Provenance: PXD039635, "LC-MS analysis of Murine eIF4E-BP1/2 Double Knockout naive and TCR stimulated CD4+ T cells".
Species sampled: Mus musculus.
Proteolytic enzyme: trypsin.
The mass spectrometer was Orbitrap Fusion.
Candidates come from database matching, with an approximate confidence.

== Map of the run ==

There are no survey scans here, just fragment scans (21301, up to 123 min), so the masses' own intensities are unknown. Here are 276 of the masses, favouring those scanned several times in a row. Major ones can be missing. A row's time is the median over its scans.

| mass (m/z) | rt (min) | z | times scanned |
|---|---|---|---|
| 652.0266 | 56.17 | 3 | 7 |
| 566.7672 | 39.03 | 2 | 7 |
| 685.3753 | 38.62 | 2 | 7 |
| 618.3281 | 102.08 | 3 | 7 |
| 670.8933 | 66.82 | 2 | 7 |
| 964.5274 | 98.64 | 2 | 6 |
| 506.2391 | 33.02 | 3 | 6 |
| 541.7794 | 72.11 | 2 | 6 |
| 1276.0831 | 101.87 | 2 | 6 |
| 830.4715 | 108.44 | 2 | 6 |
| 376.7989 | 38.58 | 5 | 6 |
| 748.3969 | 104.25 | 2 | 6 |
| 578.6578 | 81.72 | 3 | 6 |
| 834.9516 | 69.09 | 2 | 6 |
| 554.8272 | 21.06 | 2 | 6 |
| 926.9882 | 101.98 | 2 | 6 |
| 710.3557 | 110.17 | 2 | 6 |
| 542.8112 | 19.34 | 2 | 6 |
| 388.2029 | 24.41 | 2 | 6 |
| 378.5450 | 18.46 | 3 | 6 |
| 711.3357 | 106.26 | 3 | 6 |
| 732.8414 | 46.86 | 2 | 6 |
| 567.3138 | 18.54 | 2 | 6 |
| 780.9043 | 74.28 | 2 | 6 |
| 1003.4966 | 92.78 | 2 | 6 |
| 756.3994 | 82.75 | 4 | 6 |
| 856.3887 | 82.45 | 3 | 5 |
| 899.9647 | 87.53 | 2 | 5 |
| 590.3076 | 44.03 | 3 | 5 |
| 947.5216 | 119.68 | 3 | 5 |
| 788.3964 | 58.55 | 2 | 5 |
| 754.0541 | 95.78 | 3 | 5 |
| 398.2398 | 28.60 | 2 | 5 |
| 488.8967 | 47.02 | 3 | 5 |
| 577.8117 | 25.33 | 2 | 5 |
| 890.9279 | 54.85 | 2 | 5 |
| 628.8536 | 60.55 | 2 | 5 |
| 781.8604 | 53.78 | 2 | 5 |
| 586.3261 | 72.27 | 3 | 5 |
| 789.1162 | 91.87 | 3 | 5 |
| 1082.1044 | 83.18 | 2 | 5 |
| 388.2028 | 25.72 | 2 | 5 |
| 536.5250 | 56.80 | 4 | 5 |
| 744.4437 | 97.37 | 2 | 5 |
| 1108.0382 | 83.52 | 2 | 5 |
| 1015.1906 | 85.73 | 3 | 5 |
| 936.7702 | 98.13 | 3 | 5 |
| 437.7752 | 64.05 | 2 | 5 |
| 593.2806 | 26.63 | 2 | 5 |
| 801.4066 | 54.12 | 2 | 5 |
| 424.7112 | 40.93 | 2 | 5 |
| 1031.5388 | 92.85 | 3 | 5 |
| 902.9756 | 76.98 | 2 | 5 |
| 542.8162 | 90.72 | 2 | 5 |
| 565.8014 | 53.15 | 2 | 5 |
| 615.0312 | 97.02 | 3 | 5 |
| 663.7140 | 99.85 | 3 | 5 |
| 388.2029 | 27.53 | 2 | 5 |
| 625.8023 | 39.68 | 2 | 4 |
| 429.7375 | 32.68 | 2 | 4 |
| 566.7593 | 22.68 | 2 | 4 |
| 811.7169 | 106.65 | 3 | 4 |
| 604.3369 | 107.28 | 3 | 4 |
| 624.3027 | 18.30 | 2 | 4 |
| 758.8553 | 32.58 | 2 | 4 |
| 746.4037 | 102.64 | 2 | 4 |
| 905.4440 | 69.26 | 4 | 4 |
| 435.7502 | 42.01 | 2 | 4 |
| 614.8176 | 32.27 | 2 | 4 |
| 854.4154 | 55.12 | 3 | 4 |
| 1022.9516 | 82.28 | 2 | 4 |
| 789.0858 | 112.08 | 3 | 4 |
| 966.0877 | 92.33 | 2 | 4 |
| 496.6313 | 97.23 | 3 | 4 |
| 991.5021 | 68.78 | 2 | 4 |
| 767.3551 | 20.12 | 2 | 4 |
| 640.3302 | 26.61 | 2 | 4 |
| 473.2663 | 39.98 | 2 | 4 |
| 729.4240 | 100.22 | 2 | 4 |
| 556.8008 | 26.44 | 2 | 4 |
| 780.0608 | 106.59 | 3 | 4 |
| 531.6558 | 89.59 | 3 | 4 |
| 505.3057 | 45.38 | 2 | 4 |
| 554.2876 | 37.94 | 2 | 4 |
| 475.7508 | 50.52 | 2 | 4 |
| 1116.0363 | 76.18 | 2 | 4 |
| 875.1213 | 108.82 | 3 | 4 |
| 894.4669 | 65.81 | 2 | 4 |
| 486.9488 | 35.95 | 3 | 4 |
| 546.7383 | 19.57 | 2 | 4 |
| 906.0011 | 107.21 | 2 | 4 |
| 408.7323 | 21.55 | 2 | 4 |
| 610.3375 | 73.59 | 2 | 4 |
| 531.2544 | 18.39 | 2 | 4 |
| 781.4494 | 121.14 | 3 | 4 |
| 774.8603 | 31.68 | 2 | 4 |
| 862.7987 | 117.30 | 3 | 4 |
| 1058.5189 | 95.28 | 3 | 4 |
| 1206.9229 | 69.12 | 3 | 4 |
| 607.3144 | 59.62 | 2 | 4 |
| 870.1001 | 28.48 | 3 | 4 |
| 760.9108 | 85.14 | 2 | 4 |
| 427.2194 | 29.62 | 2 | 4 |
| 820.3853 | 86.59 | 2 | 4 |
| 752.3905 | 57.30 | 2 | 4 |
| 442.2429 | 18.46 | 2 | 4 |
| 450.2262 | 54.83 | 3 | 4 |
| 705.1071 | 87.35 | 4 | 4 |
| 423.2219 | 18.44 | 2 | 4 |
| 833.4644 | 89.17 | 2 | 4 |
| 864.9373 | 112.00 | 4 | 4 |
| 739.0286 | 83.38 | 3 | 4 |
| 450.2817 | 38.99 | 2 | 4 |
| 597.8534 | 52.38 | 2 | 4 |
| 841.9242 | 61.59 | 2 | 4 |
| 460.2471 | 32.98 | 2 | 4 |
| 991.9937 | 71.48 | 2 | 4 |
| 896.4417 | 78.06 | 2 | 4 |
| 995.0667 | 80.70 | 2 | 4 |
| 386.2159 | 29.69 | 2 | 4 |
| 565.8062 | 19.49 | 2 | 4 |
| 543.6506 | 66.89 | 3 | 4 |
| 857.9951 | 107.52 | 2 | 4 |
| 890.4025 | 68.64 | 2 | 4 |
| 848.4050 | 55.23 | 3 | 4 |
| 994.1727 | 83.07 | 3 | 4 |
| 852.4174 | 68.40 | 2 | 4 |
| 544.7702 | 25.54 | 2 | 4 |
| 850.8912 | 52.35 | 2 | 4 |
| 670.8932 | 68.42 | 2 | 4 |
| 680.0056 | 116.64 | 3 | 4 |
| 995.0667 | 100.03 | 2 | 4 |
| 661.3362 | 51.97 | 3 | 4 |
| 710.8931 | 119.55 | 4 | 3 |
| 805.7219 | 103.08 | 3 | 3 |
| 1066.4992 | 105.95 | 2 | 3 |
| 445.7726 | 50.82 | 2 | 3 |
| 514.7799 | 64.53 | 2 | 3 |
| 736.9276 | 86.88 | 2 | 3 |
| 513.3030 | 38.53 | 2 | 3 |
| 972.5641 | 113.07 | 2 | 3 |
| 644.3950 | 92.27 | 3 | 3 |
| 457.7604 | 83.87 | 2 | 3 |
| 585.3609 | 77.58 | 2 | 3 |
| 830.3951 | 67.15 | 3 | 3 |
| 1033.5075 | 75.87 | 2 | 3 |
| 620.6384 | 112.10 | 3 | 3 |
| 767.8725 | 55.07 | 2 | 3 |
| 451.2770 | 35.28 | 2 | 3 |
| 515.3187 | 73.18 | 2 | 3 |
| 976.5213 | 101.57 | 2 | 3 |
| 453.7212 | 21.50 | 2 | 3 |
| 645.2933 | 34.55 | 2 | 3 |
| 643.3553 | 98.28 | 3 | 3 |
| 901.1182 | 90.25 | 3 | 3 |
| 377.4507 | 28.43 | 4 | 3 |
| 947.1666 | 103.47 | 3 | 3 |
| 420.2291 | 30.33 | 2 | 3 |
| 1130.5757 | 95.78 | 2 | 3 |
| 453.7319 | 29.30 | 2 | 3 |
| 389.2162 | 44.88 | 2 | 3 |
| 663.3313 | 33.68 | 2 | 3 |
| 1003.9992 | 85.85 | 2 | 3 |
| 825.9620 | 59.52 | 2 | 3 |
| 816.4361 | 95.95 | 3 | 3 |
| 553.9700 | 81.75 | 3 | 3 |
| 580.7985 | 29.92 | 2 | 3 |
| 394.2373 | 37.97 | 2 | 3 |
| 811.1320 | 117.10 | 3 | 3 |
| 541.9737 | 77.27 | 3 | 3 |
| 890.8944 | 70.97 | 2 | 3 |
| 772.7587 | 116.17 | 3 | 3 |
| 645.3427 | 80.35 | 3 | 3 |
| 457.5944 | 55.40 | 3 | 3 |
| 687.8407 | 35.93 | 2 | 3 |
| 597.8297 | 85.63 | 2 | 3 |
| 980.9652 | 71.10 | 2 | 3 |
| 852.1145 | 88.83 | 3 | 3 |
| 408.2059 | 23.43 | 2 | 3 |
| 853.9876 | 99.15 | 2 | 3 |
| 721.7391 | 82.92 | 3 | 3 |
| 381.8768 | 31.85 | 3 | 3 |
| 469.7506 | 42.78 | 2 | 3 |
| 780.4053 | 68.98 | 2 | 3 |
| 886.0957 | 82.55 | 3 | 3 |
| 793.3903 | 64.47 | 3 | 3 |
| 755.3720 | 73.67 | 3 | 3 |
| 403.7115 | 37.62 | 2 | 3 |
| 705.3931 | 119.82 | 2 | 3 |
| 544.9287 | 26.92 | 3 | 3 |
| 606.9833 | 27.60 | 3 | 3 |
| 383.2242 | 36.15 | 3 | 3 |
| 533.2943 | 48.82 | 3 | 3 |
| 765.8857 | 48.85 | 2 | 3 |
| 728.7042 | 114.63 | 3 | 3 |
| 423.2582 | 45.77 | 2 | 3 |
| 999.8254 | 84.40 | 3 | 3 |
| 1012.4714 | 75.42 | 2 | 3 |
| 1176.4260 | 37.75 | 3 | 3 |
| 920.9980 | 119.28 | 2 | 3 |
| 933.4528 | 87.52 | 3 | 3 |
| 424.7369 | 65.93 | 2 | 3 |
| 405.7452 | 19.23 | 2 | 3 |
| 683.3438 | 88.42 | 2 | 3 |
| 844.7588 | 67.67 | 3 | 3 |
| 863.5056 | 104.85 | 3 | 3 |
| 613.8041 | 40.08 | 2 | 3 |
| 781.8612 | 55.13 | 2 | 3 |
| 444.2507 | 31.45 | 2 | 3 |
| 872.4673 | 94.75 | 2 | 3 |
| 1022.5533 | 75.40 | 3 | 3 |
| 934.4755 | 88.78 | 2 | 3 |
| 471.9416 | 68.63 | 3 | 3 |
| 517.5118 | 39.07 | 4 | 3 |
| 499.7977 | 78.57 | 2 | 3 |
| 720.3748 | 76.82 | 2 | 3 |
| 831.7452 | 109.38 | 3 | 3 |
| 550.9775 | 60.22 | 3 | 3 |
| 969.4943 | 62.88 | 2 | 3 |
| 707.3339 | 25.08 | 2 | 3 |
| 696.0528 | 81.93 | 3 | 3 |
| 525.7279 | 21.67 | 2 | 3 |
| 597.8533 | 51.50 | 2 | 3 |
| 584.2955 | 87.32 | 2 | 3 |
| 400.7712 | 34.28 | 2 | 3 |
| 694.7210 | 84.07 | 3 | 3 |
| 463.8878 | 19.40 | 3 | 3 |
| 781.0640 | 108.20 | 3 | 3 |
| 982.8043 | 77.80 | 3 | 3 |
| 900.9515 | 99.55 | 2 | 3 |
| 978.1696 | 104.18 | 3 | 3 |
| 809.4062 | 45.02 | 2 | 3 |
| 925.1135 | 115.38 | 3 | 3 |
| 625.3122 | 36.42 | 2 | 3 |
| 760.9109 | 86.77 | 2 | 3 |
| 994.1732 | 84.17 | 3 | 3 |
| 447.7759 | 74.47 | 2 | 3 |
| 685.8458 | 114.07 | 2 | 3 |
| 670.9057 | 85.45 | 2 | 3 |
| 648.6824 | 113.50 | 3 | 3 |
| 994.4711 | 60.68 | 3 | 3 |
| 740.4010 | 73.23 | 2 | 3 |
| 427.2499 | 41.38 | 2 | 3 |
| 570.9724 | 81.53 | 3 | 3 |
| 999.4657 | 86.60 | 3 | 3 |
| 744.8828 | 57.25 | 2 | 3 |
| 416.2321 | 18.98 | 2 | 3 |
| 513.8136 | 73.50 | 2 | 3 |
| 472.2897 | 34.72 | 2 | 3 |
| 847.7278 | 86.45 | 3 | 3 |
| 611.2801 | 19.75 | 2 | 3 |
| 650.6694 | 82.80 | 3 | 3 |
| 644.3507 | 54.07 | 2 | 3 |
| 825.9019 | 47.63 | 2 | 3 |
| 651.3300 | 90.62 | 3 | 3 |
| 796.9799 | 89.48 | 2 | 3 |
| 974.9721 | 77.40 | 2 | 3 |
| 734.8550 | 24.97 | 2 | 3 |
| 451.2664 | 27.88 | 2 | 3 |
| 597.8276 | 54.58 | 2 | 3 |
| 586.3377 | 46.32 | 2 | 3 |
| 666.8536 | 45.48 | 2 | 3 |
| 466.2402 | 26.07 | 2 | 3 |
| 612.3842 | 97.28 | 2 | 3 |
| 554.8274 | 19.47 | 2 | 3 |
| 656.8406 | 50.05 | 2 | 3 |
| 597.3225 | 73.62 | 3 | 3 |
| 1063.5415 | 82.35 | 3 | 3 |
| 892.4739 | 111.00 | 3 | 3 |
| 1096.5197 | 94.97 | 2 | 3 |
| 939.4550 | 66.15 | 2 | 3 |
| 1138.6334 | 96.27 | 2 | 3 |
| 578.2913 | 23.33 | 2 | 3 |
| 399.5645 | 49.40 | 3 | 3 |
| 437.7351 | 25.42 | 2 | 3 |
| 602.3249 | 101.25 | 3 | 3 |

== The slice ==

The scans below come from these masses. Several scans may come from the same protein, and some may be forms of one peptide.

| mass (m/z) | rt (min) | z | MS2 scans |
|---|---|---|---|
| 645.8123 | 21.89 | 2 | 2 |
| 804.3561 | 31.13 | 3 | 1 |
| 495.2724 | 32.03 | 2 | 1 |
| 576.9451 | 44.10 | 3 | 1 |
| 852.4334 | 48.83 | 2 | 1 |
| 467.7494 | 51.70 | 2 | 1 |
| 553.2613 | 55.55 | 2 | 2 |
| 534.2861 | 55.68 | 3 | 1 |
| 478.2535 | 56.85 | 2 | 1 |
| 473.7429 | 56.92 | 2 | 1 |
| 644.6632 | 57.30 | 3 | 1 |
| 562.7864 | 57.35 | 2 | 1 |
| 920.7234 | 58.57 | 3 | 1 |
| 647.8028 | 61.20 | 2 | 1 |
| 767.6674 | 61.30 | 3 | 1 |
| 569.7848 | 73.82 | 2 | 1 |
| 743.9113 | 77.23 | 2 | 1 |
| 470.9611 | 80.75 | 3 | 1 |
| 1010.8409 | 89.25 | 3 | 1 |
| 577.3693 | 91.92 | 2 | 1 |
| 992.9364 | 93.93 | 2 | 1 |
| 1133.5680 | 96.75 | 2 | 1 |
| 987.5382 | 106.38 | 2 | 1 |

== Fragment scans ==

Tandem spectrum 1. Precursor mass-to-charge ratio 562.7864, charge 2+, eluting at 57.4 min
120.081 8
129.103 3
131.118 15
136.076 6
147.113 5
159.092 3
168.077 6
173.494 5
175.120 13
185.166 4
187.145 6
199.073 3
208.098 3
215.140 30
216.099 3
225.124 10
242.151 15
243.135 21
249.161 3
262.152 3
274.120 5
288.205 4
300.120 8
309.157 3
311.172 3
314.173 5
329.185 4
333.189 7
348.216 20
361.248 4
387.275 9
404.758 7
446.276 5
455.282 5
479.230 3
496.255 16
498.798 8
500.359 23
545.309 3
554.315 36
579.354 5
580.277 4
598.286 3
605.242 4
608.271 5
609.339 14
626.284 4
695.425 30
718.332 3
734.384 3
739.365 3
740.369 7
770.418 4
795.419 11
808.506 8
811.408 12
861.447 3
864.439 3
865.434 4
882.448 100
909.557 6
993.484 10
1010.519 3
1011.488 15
Peak labels: 147.113 y1 +K | 361.248 y3 +TI | 579.354 y5 +FA | 740.369 y6 +C[Carboxymethyl] | 811.408 y7 +A | 882.448 y8 +A | 1011.488 y9 +E | 243.135 b2 +IE | 314.173 b3 +A | 129.103 y1-H2O | 864.439 y8-H2O | 993.484 y9-H2O | 225.124 b2-H2O | 215.140 a2 | 120.081 Imm-F
Sequence: IEAAC[Carboxymethyl]FATIK [99%]
Protein: Isocitrate dehydrogenase [NAD] subunit alpha, mitochondrial (Idh3a, Q9D6R2)
Probably mixed in: LQSWLYASR [z=2] - 175.120 y1 | 242.151 b2 | 262.152 y2 | 329.185 b3 | 333.189 y3 | 496.255 y4 | 609.339 y5 | 795.419 y6 | 1010.519 y8

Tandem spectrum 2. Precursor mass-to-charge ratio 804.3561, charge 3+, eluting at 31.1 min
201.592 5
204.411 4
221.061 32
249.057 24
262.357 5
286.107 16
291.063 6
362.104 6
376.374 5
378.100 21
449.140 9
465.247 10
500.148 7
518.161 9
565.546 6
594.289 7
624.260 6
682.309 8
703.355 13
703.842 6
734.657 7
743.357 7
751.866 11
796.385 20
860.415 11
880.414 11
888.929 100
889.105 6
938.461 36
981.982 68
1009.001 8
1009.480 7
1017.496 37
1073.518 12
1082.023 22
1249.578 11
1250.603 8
Peak labels: 465.247 y4 | 594.289 y5 +E | 1249.578 y12 | 703.355 y13^2+ +R | 796.385 y15^2+ +GE | 860.415 y16^2+ +Q | 888.929 y17^2+ +G | 938.461 y18^2+ +V | 981.982 y19^2+ +S | 1017.496 y20^2+ +A | 1082.023 y21^2+ +E | 249.057 b2 +SC[Carboxymethyl] | 378.100 b3 +E | 449.140 b4 +A | 880.414 y17-NH3^2+ | 1009.001 y20-NH3^2+ | 1073.518 y21-NH3^2+ | 518.161 b5-H2O | 221.061 a2 | 362.104 int. C[Carboxymethyl]EA
Sequence: SC[Carboxymethyl]EASVGQGERPSASQGQEGNFK [99%]
Protein: GTPase IMAP family member 8 (Gimap8, Q75N62)

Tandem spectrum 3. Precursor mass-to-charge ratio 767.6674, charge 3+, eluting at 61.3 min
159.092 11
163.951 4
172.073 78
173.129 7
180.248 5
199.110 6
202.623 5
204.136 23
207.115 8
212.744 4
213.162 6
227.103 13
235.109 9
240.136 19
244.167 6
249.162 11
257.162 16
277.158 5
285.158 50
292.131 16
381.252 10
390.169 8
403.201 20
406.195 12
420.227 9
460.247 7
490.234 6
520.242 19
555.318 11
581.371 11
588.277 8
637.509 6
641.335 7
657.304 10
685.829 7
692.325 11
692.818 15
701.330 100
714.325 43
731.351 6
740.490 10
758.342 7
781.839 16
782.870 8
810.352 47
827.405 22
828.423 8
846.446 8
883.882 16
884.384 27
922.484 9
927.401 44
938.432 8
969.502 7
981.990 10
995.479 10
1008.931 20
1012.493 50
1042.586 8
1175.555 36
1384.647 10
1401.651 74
Peak labels: 204.136 y2 +GK | 406.195 y4 +SD | 520.242 y5 +N | 657.304 y6 +H | 714.325 y7 +G | 827.405 y8 +L | 1012.493 y10 +GQ | 1175.555 y11 +Y | 588.277 y11^2+ | 1401.651 y13 +PE | 701.330 y13^2+ | 781.839 y14^2+ +C[Carboxymethyl] | 810.352 y15^2+ +G | 883.882 y16^2+ +F | 927.401 y17^2+ +S | 1008.931 y18^2+ +Y | 172.073 b2 +GN | 285.158 b3 +L | 938.432 y9-NH3 | 692.325 y13-H2O^2+ | 692.818 y13-NH3^2+ | 257.162 a3 | 199.110 int. PE-CO | 207.115 int. SF-CO | 227.103 int. PE | 235.109 int. SF | 249.162 int. LY-CO | 277.158 int. LY | 292.131 int. SFG | 390.169 int. PEY | 884.384 y16^2+ 13C
Sequence: GNLYSFGC[Carboxymethyl]PEYGQLGHNSDGK [99%]
Protein: Protein RCC2 (Rcc2, Q8BK67)

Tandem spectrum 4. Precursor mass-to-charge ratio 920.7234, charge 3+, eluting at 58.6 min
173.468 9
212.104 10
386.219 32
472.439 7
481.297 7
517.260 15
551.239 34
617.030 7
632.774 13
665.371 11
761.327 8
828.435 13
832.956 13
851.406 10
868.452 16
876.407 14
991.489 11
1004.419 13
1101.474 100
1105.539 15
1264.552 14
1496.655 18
Peak labels: 386.219 y3 +PNR | 517.260 y4 +M | 761.327 y6 +DE | 1004.419 y8 +NE | 1101.474 y9 +P | 551.239 y9^2+ | 1264.552 y10 +Y | 632.774 y10^2+ | 665.371 b6 | 828.435 b7 +Y | 991.489 b8 +Y | 1105.539 b9 +N | 1496.655 b12 +TC[Carboxymethyl]E | 212.104 int. PN
Sequence: IVHSLDYYNTC[Carboxymethyl]EYPNEDEMPNR [90%]
Protein: Serrate RNA effector molecule homolog (Srrt, Q99MR6)

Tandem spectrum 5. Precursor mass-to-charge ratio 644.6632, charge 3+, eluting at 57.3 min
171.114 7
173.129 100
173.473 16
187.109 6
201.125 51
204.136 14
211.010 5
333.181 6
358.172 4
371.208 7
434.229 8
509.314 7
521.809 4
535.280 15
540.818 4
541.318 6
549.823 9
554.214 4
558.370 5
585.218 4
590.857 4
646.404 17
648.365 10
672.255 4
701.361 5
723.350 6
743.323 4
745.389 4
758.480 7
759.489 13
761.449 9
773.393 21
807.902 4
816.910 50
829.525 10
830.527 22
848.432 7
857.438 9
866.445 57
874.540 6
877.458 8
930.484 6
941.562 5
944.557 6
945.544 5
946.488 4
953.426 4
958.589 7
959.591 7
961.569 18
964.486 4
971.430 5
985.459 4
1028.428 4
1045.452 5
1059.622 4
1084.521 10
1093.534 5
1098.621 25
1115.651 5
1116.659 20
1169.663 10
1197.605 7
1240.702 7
Peak labels: 204.136 y2 +GK | 333.181 y3 +E | 434.229 y4 +T | 535.280 y5 +T | 648.365 y6 +I | 761.449 y7 +L | 874.540 y8 +L | 961.569 y9 +S | 1098.621 y10 +H | 549.823 y10^2+ | 1169.663 y11 +A | 1240.702 y12 +A | 701.361 y13^2+ +C[Carboxymethyl] | 773.393 y15^2+ +GS | 816.910 y16^2+ +S | 866.445 y17^2+ +V | 201.125 b2 +TV | 971.430 b10 | 187.109 y2-NH3 | 944.557 y9-NH3 | 540.818 y10-H2O^2+ | 807.902 y16-H2O^2+ | 857.438 y17-H2O^2+ | 953.426 b10-H2O | 173.129 a2
Sequence: TVVSGSC[Carboxymethyl]AAHSLLITTEGK [99%]
Protein: Protein RCC2 (Rcc2, Q8BK67)
Probably mixed in: AVGTQALSGAGLLK [z=2] - 171.114 b2 | 558.370 y6 | 758.480 y8 | 829.525 y9 | 1115.651 y12

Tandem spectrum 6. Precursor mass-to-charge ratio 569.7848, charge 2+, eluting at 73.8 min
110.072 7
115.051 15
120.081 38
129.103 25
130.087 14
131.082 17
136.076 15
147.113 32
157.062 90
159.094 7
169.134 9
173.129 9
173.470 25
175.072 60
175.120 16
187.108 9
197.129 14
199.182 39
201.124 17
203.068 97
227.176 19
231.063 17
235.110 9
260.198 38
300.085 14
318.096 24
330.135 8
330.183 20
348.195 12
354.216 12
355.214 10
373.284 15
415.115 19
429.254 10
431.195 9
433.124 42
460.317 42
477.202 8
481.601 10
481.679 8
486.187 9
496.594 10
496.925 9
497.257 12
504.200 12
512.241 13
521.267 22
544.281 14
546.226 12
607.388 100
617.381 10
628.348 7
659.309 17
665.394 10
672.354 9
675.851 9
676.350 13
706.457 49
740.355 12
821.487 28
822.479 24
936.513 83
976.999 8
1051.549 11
Peak labels: 147.113 y1 +K | 260.198 y2 +I | 373.284 y3 +I | 460.317 y4 +S | 607.388 y5 +F | 706.457 y6 +V | 821.487 y7 +D | 936.513 y8 +D | 1051.549 y9 +D | 203.068 b2 +SD | 318.096 b3 +D | 433.124 b4 +D | 129.103 y1-H2O | 130.087 y1-NH3 | 300.085 b3-H2O | 415.115 b4-H2O | 175.072 a2 | 173.129 int. SI-CO | 199.182 int. II-CO | 201.124 int. SI | 227.176 int. II | 231.063 int. DD | 235.110 int. FS | 330.135 int. DDV | 330.183 int. FSI-H2O | 348.195 int. FSI | 477.202 int. DDVF | 120.081 Imm-F
Sequence: SDDDVFSIIK [99%]
Protein: GTPase IMAP family member 8 (Gimap8, Q75N62)

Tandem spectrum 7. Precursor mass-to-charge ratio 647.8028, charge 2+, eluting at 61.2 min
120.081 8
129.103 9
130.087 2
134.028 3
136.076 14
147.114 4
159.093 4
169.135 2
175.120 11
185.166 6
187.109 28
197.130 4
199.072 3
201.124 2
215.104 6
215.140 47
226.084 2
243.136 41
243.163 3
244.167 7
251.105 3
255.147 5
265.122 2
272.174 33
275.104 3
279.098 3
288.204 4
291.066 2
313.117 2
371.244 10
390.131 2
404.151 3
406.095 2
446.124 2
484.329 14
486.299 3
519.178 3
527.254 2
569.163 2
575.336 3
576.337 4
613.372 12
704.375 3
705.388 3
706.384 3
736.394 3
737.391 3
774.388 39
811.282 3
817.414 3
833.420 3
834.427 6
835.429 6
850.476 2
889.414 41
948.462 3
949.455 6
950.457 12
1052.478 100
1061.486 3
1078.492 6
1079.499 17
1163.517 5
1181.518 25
Peak labels: 175.120 y1 +R | 272.174 y2 +P | 371.244 y3 +V | 484.329 y4 +L | 613.372 y5 +E | 774.388 y6 +C[Carboxymethyl] | 889.414 y7 +D | 1052.478 y8 +Y | 1181.518 y9 +E | 243.136 b2 +IE | 811.282 b6 | 255.147 y2-NH3 | 1163.517 y9-H2O | 215.140 a2 | 169.135 int. VP-CO | 197.130 int. VP | 251.105 int. YD-CO | 279.098 int. YD | 291.066 int. C[Carboxymethyl]E | 404.151 int. C[Carboxymethyl]EL | 406.095 int. DC[Carboxymethyl]E | 519.178 int. DC[Carboxymethyl]EL | 569.163 int. EYDC[Carboxymethyl] | 136.076 Imm-Y
Sequence: IEYDC[Carboxymethyl]ELVPR [99%]
Protein: Protein RCC2 (Rcc2, Q8BK67)

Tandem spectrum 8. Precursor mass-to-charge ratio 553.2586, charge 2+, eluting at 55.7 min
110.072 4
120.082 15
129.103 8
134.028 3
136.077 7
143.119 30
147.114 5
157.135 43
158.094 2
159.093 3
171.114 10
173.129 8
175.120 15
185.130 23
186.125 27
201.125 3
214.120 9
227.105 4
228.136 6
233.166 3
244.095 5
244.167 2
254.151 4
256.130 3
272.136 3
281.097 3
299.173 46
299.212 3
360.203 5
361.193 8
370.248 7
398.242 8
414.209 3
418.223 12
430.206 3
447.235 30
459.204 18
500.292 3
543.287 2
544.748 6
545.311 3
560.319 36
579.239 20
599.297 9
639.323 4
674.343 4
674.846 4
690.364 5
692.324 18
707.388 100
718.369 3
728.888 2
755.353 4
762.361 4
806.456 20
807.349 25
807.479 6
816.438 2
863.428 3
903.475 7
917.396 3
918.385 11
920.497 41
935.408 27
Peak labels: 175.120 y1 +R | 418.223 y3 +GW | 579.239 y4 +C[Carboxymethyl] | 692.324 y5 +L | 807.349 y6 +D | 935.408 y7 +Q | 171.114 b2 +AV | 299.173 b3 +Q | 158.094 y1-NH3 | 917.396 y7-H2O | 918.385 y7-NH3 | 459.204 y7-H2O^2+ | 143.119 a2 | 544.748 p-NH3^2+ | 159.093 Imm-W
Sequence: AVQDLC[Carboxymethyl]GWR [99%]
Protein: Protein RCC2 (Rcc2, Q8BK67)

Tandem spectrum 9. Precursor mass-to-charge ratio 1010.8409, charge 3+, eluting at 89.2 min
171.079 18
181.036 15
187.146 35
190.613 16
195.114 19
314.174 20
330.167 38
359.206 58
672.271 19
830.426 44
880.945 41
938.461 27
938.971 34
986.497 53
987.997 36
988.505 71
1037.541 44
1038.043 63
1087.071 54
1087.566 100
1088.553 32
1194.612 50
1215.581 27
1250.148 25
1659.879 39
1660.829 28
Peak labels: 359.206 y3 +PSR | 986.497 y9 | 830.426 y15^2+ | 880.945 y16^2+ +T | 938.461 y17^2+ +D | 987.997 y18^2+ +V | 1037.541 y19^2+ +V | 1087.071 y20^2+ +V | 330.167 b3 +TLD | 187.146 a2 | 314.174 int. DVV | 938.971 y17^2+ 13C | 988.505 y18^2+ 13C | 1038.043 y19^2+ 13C | 1087.566 y20^2+ 13C
Sequence: TLDWQDVVVVDTPSFIQTPGTEKDPSR [90%]
Protein: GTPase IMAP family member 8 (Gimap8, Q75N62)

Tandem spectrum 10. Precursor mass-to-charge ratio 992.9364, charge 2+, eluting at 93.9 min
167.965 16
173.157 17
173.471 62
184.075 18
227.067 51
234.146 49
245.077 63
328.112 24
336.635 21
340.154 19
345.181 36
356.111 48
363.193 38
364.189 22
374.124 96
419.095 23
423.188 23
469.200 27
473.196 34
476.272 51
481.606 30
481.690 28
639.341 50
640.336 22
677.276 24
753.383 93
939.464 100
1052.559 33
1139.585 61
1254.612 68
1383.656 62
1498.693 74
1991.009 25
Peak labels: 234.146 y2 +SK | 363.193 y3 +E | 476.272 y4 +I | 639.341 y5 +Y | 753.383 y6 +N | 939.464 y7 +W | 1052.559 y8 +L | 1139.585 y9 +S | 1254.612 y10 +D | 1383.656 y11 +E | 1498.693 y12 +D | 245.077 b2 +ED | 374.124 b3 +E | 345.181 y3-H2O | 227.067 b2-H2O | 356.111 b3-H2O | 469.200 b4-H2O | 473.196 int. DELD
Sequence: EDELDEDSLWNYIESK [99%]
Protein: GTPase IMAP family member 8 (Gimap8, Q75N62)

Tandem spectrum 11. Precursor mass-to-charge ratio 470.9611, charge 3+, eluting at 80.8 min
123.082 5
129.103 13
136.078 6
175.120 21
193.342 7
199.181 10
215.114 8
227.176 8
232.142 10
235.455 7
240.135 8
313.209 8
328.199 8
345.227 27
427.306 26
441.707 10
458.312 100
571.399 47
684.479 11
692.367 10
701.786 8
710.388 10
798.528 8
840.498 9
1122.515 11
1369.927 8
Peak labels: 175.120 y1 +R | 232.142 y2 +G | 345.227 y3 +L | 458.312 y4 +L | 571.399 y5 +I | 684.479 y6 +I | 798.528 y7 +N | 840.498 b7 | 215.114 y2-NH3 | 328.199 y3-NH3 | 240.135 b2-H2O | 199.181 int. LL-CO | 227.176 int. LL
Sequence: EKELLNIILLGR [98%]
Protein: GTPase IMAP family member 8 (Gimap8, Q75N62)

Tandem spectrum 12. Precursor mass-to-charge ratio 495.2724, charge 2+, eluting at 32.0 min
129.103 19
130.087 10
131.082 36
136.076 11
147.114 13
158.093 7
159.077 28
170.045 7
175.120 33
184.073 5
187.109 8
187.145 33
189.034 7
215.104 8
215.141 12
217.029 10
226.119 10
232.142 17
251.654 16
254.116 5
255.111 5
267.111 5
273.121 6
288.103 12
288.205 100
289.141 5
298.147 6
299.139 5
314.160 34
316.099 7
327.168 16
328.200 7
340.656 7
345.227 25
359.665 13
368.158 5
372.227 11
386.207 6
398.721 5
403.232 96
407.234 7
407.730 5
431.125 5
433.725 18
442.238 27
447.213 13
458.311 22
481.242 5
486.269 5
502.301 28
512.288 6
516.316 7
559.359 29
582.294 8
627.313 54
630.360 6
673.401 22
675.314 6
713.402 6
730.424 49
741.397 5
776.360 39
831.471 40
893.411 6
Peak labels: 175.120 y1 +R | 232.142 y2 +G | 345.227 y3 +L | 458.311 y4 +I | 559.359 y5 +T | 673.401 y6 +N | 730.424 y7 +G | 831.471 y8 +T | 159.077 b2 +SA | 158.093 y1-NH3 | 328.200 y3-NH3 | 713.402 y7-NH3 | 407.234 y8-H2O^2+ | 407.730 y8-NH3^2+ | 299.139 b4-H2O | 627.313 b7-H2O | 131.082 a2 | 486.269 p-H2O^2+ | 255.111 int. TGN-H2O | 273.121 int. TGN | 386.207 int. GNTI
Sequence: SATGNTILGR [99%]
Protein: GTPase IMAP family member 8 (Gimap8, Q75N62)

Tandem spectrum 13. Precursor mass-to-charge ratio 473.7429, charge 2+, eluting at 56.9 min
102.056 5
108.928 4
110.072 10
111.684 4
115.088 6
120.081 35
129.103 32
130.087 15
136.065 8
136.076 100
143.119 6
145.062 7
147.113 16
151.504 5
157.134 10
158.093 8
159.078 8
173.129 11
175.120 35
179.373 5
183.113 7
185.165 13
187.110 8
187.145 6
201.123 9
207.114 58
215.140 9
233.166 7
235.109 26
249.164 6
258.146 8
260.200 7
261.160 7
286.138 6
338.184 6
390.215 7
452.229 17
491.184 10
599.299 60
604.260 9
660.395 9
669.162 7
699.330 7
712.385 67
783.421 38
Peak labels: 175.120 y1 +R | 338.184 y2 +Y | 452.229 y3 +N | 599.299 y4 +F | 712.385 y5 +I | 783.421 y6 +A | 235.109 b2 +YA | 158.093 y1-NH3 | 207.114 a2 | 233.166 int. IF-CO | 261.160 int. IF | 120.081 Imm-F | 136.076 Imm-Y
Sequence: YAIFNYR [99%]
Protein: GTPase IMAP family member 8 (Gimap8, Q75N62)

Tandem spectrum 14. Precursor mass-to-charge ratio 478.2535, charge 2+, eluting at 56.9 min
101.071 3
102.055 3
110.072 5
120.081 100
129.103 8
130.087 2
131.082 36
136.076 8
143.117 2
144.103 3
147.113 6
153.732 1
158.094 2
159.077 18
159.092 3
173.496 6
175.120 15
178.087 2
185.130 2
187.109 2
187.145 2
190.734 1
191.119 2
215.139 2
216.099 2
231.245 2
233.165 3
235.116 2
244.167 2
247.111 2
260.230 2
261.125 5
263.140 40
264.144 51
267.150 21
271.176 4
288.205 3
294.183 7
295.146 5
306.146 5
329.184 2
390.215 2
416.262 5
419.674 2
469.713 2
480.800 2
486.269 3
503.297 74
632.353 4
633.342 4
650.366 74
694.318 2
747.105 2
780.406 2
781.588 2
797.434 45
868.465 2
Peak labels: 175.120 y1 +R | 288.205 y2 +L | 416.262 y3 +Q | 503.297 y4 +S | 650.366 y5 +F | 797.434 y6 +F | 868.465 y7 +A | 159.077 b2 +SA | 306.146 b3 +F | 158.094 y1-NH3 | 271.176 y2-NH3 | 486.269 y4-NH3 | 632.353 y5-H2O | 633.342 y5-NH3 | 780.406 y6-NH3 | 390.215 y6-H2O^2+ | 131.082 a2 | 216.099 int. SQ | 267.150 int. FF-CO | 295.146 int. FF | 329.184 int. SQL | 101.071 Imm-Q | 120.081 Imm-F
Sequence: SAFFSQLR [99%]
Protein: GTPase IMAP family member 8 (Gimap8, Q75N62)

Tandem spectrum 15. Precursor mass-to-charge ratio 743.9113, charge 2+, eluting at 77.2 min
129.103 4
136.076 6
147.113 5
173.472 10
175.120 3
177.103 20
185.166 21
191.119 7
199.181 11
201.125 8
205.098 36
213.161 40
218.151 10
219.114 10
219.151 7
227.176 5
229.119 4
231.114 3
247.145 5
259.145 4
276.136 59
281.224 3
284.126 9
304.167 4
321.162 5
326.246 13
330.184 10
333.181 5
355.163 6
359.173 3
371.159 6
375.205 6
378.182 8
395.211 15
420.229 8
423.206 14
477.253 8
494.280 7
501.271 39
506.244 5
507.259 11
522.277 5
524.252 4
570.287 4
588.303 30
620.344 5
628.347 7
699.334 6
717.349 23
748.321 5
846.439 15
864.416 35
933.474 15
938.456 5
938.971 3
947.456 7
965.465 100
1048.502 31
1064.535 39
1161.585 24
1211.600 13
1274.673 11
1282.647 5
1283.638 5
Peak labels: 147.113 y1 +K | 420.229 y3 +SW | 507.259 y4 +S | 620.344 y5 +I | 846.439 y7 +PE | 933.474 y8 +S | 1048.502 y9 +D | 1161.585 y10 +I | 1274.673 y11 +I | 213.161 b2 +VL | 326.246 b3 +I | 129.103 y1-H2O | 185.166 a2
Sequence: VLIIDSPEISSWK [99%]
Protein: GTPase IMAP family member 8 (Gimap8, Q75N62)

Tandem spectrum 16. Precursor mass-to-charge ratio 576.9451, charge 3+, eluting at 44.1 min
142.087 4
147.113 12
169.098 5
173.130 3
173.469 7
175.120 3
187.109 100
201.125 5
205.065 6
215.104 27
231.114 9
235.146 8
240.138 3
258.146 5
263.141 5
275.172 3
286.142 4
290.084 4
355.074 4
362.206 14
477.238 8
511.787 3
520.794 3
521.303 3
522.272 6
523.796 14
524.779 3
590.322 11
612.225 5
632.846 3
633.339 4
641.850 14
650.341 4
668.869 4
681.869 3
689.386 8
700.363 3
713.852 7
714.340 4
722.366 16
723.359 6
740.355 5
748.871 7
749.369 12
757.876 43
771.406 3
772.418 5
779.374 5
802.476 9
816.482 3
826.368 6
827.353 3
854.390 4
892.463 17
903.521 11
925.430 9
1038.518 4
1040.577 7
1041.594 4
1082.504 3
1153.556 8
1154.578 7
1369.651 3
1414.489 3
Peak labels: 147.113 y1 +K | 275.172 y2 +Q | 362.206 y3 +S | 477.238 y4 +D | 590.322 y5 +L | 689.386 y6 +V | 802.476 y7 +L | 903.521 y8 +T | 1040.577 y9 +H | 520.794 y9^2+ | 641.850 y12^2+ +GAN | 722.366 y13^2+ +C[Carboxymethyl] | 757.876 y14^2+ +A | 215.104 b2 +DV | 286.142 b3 +A | 511.787 y9-H2O^2+ | 632.846 y12-H2O^2+ | 633.339 y12-NH3^2+ | 713.852 y13-NH3^2+ | 748.871 y14-H2O^2+ | 749.369 y14-NH3^2+ | 187.109 a2 | 258.146 a3 | 290.084 int. AC[Carboxymethyl]G
Sequence: DVAC[Carboxymethyl]GANHTLVLDSQK [99%]
Protein: Protein RCC2 (Rcc2, Q8BK67)

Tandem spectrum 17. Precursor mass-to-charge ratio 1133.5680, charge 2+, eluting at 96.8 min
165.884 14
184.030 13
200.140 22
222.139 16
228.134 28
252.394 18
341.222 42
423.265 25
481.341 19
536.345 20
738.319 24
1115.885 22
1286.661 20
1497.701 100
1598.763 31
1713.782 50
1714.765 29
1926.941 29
Peak labels: 738.319 y6 | 1497.701 y13 | 1598.763 y14 +T | 1713.782 y15 +D | 228.134 b2 +QV | 341.222 b3 +I | 423.265 b4-NH3 | 536.345 b5-NH3 | 200.140 a2
Sequence: QVIVIDTPDLFSSLSC[Carboxymethyl]SEVR [90%]
Protein: GTPase IMAP family member 8 (Gimap8, Q75N62)

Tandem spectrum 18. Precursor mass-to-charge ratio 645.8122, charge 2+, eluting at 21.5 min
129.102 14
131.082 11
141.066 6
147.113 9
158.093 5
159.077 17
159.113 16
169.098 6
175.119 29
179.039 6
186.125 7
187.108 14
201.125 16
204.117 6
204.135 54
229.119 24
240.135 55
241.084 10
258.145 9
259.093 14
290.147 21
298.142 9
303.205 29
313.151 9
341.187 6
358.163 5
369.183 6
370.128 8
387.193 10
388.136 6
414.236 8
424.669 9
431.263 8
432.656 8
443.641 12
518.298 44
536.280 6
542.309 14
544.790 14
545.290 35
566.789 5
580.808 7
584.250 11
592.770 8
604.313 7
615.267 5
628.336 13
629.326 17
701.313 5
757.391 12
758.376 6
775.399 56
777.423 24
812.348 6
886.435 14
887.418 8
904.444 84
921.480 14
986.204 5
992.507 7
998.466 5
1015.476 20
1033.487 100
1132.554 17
Peak labels: 147.113 y1 +K | 204.135 y2 +G | 303.205 y3 +V | 431.263 y4 +Q | 518.298 y5 +S | 775.399 y7 +EQ | 904.444 y8 +E | 1033.487 y9 +E | 1132.554 y10 +V | 159.077 b2 +AS | 258.145 b3 +V | 387.193 b4 +E | 129.102 y1-H2O | 186.125 y2-H2O | 187.108 y2-NH3 | 414.236 y4-NH3 | 629.326 y6-NH3 | 757.391 y7-H2O | 758.376 y7-NH3 | 886.435 y8-H2O | 887.418 y8-NH3 | 1015.476 y9-H2O | 141.066 b2-H2O | 240.135 b3-H2O | 369.183 b4-H2O | 131.082 a2 | 201.125 int. VE-CO | 229.119 int. VE | 241.084 int. EE-H2O | 259.093 int. EE | 358.163 int. VEE | 370.128 int. EEE-H2O | 388.136 int. EEE
Sequence: ASVEEEQSQVGK [99%]
Protein: GTPase IMAP family member 8 (Gimap8, Q75N62)

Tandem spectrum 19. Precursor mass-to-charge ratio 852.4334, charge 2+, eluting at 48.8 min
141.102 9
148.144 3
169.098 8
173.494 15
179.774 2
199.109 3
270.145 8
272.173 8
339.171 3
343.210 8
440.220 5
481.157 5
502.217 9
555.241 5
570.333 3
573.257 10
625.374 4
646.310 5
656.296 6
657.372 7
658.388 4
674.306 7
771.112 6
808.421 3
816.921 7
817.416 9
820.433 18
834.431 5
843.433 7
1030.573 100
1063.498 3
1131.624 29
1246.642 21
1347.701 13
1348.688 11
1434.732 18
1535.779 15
Peak labels: 272.173 y2 +PR | 343.210 y3 +A | 570.333 y5 +QV | 657.372 y6 +S | 820.433 y7 +Y | 1030.573 y9 +PI | 1131.624 y10 +T | 1246.642 y11 +D | 1347.701 y12 +T | 1434.732 y13 +S | 1535.779 y14 +T | 816.921 y15^2+ +P | 169.098 b2 +AP | 270.145 b3 +T | 573.257 b6 +STD | 674.306 b7 +T | 339.171 b4-H2O | 440.220 b5-H2O | 555.241 b6-H2O | 656.296 b7-H2O | 141.102 a2 | 646.310 a7 | 843.433 p-H2O^2+ | 199.109 int. PT | 502.217 int. PTSTD | 817.416 y15^2+ 13C
Sequence: APTSTDTPIYSQVAPR [99%]
Protein: Tyrosine-protein phosphatase non-receptor type 18 (Ptpn18, Q61152)

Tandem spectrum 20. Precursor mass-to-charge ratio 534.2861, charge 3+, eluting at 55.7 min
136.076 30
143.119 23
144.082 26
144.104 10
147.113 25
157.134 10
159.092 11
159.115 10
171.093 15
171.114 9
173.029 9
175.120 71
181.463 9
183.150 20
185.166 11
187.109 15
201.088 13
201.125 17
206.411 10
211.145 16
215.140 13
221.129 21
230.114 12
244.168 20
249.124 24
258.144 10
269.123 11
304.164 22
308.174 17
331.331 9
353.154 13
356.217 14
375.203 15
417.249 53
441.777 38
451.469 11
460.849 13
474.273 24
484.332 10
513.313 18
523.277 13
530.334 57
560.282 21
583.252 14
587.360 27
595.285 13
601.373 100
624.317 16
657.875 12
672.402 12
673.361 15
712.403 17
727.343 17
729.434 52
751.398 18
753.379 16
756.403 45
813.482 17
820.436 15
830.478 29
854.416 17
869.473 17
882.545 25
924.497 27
Peak labels: 175.120 y1 +R | 304.164 y2 +E | 417.249 y3 +L | 530.334 y4 +L | 601.373 y5 +A | 729.434 y6 +Q | 830.478 y7 +T | 171.114 b2 +GL | 308.174 b3 +H | 624.317 b6 +SQT | 513.313 y4-NH3 | 712.403 y6-NH3 | 356.217 y6-H2O^2+ | 753.379 b7-H2O | 854.416 b8-H2O | 143.119 a2
Sequence: GLHSQTFTQALLER [99%]
Protein: Ribosomal biogenesis protein LAS1L (Las1l, A2BE28)

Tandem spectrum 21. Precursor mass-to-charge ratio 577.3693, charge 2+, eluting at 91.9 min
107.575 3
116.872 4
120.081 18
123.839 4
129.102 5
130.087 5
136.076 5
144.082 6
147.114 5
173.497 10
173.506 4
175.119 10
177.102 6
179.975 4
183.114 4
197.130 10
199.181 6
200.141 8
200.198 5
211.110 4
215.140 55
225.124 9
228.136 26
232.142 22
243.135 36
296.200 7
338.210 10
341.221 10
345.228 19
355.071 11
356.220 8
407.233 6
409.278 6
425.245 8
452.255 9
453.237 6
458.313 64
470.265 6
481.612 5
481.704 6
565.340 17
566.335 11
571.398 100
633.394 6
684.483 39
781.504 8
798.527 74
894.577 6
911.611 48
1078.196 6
Relative to scan 11, this peptide measures about 257.14 Da lighter. Recurring here: that scan's y1, y2, y3, y4, y5, y6 and y7.
Peak labels: 175.119 y1 +R | 232.142 y2 +G | 345.228 y3 +L | 458.313 y4 +L | 571.398 y5 +I | 684.483 y6 +I | 798.527 y7 +N | 911.611 y8 +L | 243.135 b2 +EL | 356.220 b3 +L | 470.265 b4 +N | 781.504 y7-NH3 | 894.577 y8-NH3 | 225.124 b2-H2O | 338.210 b3-H2O | 452.255 b4-H2O | 453.237 b4-NH3 | 565.340 b5-H2O | 215.140 a2 | 200.141 int. LN-CO | 228.136 int. LN | 341.221 int. LLN
Sequence: ELLNIILLGR [99%]
Protein: GTPase IMAP family member 8 (Gimap8, Q75N62)

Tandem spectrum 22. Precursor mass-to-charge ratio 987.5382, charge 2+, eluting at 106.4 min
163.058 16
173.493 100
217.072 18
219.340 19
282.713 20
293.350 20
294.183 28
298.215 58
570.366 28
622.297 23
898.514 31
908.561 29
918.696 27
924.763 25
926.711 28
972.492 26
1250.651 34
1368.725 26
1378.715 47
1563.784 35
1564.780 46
Peak labels: 294.183 y2 +FK | 1250.651 y10 | 1378.715 y12 +GA | 1563.784 y14 +GQ | 298.215 b3 +LLA | 1564.780 y14 13C
Sequence: LLALGQGAWDLIDSQVFK [90%]
Protein: Negative elongation factor B (Nelfb, Q8C4Y3)

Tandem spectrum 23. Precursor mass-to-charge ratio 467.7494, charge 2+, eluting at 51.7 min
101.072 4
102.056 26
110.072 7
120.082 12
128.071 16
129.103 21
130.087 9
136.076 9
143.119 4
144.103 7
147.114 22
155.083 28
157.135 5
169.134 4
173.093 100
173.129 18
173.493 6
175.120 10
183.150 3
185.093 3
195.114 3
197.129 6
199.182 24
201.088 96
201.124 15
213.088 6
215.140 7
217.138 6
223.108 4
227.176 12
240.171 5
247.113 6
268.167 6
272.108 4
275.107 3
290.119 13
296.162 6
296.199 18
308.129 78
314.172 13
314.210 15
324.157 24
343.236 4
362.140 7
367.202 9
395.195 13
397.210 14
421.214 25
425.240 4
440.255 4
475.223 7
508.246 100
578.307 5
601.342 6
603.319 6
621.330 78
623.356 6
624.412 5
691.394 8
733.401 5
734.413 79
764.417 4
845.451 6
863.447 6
Peak labels: 147.114 y1 +K | 308.129 y2 +C[Carboxymethyl] | 421.214 y3 +L | 508.246 y4 +S | 621.330 y5 +I | 734.413 y6 +I | 201.088 b2 +AE | 314.172 b3 +I | 129.103 y1-H2O | 130.087 y1-NH3 | 290.119 y2-H2O | 603.319 y5-H2O | 845.451 y7-H2O | 296.162 b3-H2O | 173.093 a2 | 173.129 int. IS-CO | 199.182 int. II-CO | 201.124 int. IS | 227.176 int. II | 247.113 int. LC[Carboxymethyl]-CO | 275.107 int. LC[Carboxymethyl] | 296.199 int. IIS-H2O | 314.210 int. IIS | 362.140 int. SLC[Carboxymethyl] | 475.223 int. ISLC[Carboxymethyl] | 102.056 Imm-E
Sequence: AEIISLC[Carboxymethyl]K [99%]
Protein: Serrate RNA effector molecule homolog (Srrt, Q99MR6)

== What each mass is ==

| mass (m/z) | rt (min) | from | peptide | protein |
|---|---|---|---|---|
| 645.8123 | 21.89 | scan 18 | ASVEEEQSQVGK | Gimap8 |
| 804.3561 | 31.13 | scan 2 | SC[Carboxymethyl]EASVGQGERPSASQGQEGNFK | Gimap8 |
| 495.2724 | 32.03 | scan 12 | SATGNTILGR | Gimap8 |
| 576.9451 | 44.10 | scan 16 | DVAC[Carboxymethyl]GANHTLVLDSQK | Rcc2 |
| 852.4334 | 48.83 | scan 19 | APTSTDTPIYSQVAPR | Ptpn18 |
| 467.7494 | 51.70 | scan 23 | AEIISLC[Carboxymethyl]K | Srrt |
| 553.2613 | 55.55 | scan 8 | AVQDLC[Carboxymethyl]GWR | Rcc2 |
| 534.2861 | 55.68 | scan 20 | GLHSQTFTQALLER | Las1l |
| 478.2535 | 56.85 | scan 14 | SAFFSQLR | Gimap8 |
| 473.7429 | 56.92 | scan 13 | YAIFNYR | Gimap8 |
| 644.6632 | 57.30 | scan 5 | TVVSGSC[Carboxymethyl]AAHSLLITTEGK | Rcc2 |
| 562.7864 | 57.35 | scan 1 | IEAAC[Carboxymethyl]FATIK | Idh3a |
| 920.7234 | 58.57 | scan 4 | IVHSLDYYNTC[Carboxymethyl]EYPNEDEMPNR | Srrt |
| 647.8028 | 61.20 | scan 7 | IEYDC[Carboxymethyl]ELVPR | Rcc2 |
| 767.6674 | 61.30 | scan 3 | GNLYSFGC[Carboxymethyl]PEYGQLGHNSDGK | Rcc2 |
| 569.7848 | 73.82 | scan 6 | SDDDVFSIIK | Gimap8 |
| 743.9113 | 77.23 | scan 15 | VLIIDSPEISSWK | Gimap8 |
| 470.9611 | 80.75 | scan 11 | EKELLNIILLGR | Gimap8 |
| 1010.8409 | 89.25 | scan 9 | TLDWQDVVVVDTPSFIQTPGTEKDPSR | Gimap8 |
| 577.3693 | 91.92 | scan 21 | ELLNIILLGR | Gimap8 |
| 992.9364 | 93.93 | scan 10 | EDELDEDSLWNYIESK | Gimap8 |
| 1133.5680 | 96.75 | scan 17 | QVIVIDTPDLFSSLSC[Carboxymethyl]SEVR | Gimap8 |
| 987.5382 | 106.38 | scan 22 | LLALGQGAWDLIDSQVFK | Nelfb |

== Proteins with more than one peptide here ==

- Scans 2, 6, 9, 10, 11, 12, 13, 14, 15, 17, 18 and 21: 12 peptides of GTPase IMAP family member 8 (Gimap8, Q75N62). These scans cover residues 19-41, 98-117, 174-189, 336-348, 377-386, 433-451, 472-483, 489-506 and 520-546 of its 688 residues.
- Scans 3, 5, 7, 8 and 16: 5 peptides of Protein RCC2 (Rcc2, Q8BK67). These scans cover residues 150-168, 271-291, 299-308, 332-347 and 421-429 of its 520 residues.
- Scans 4 and 23: 2 peptides of Serrate RNA effector molecule homolog (Srrt, Q99MR6). These scans cover residues 434-441 and 617-638 of its 875 residues.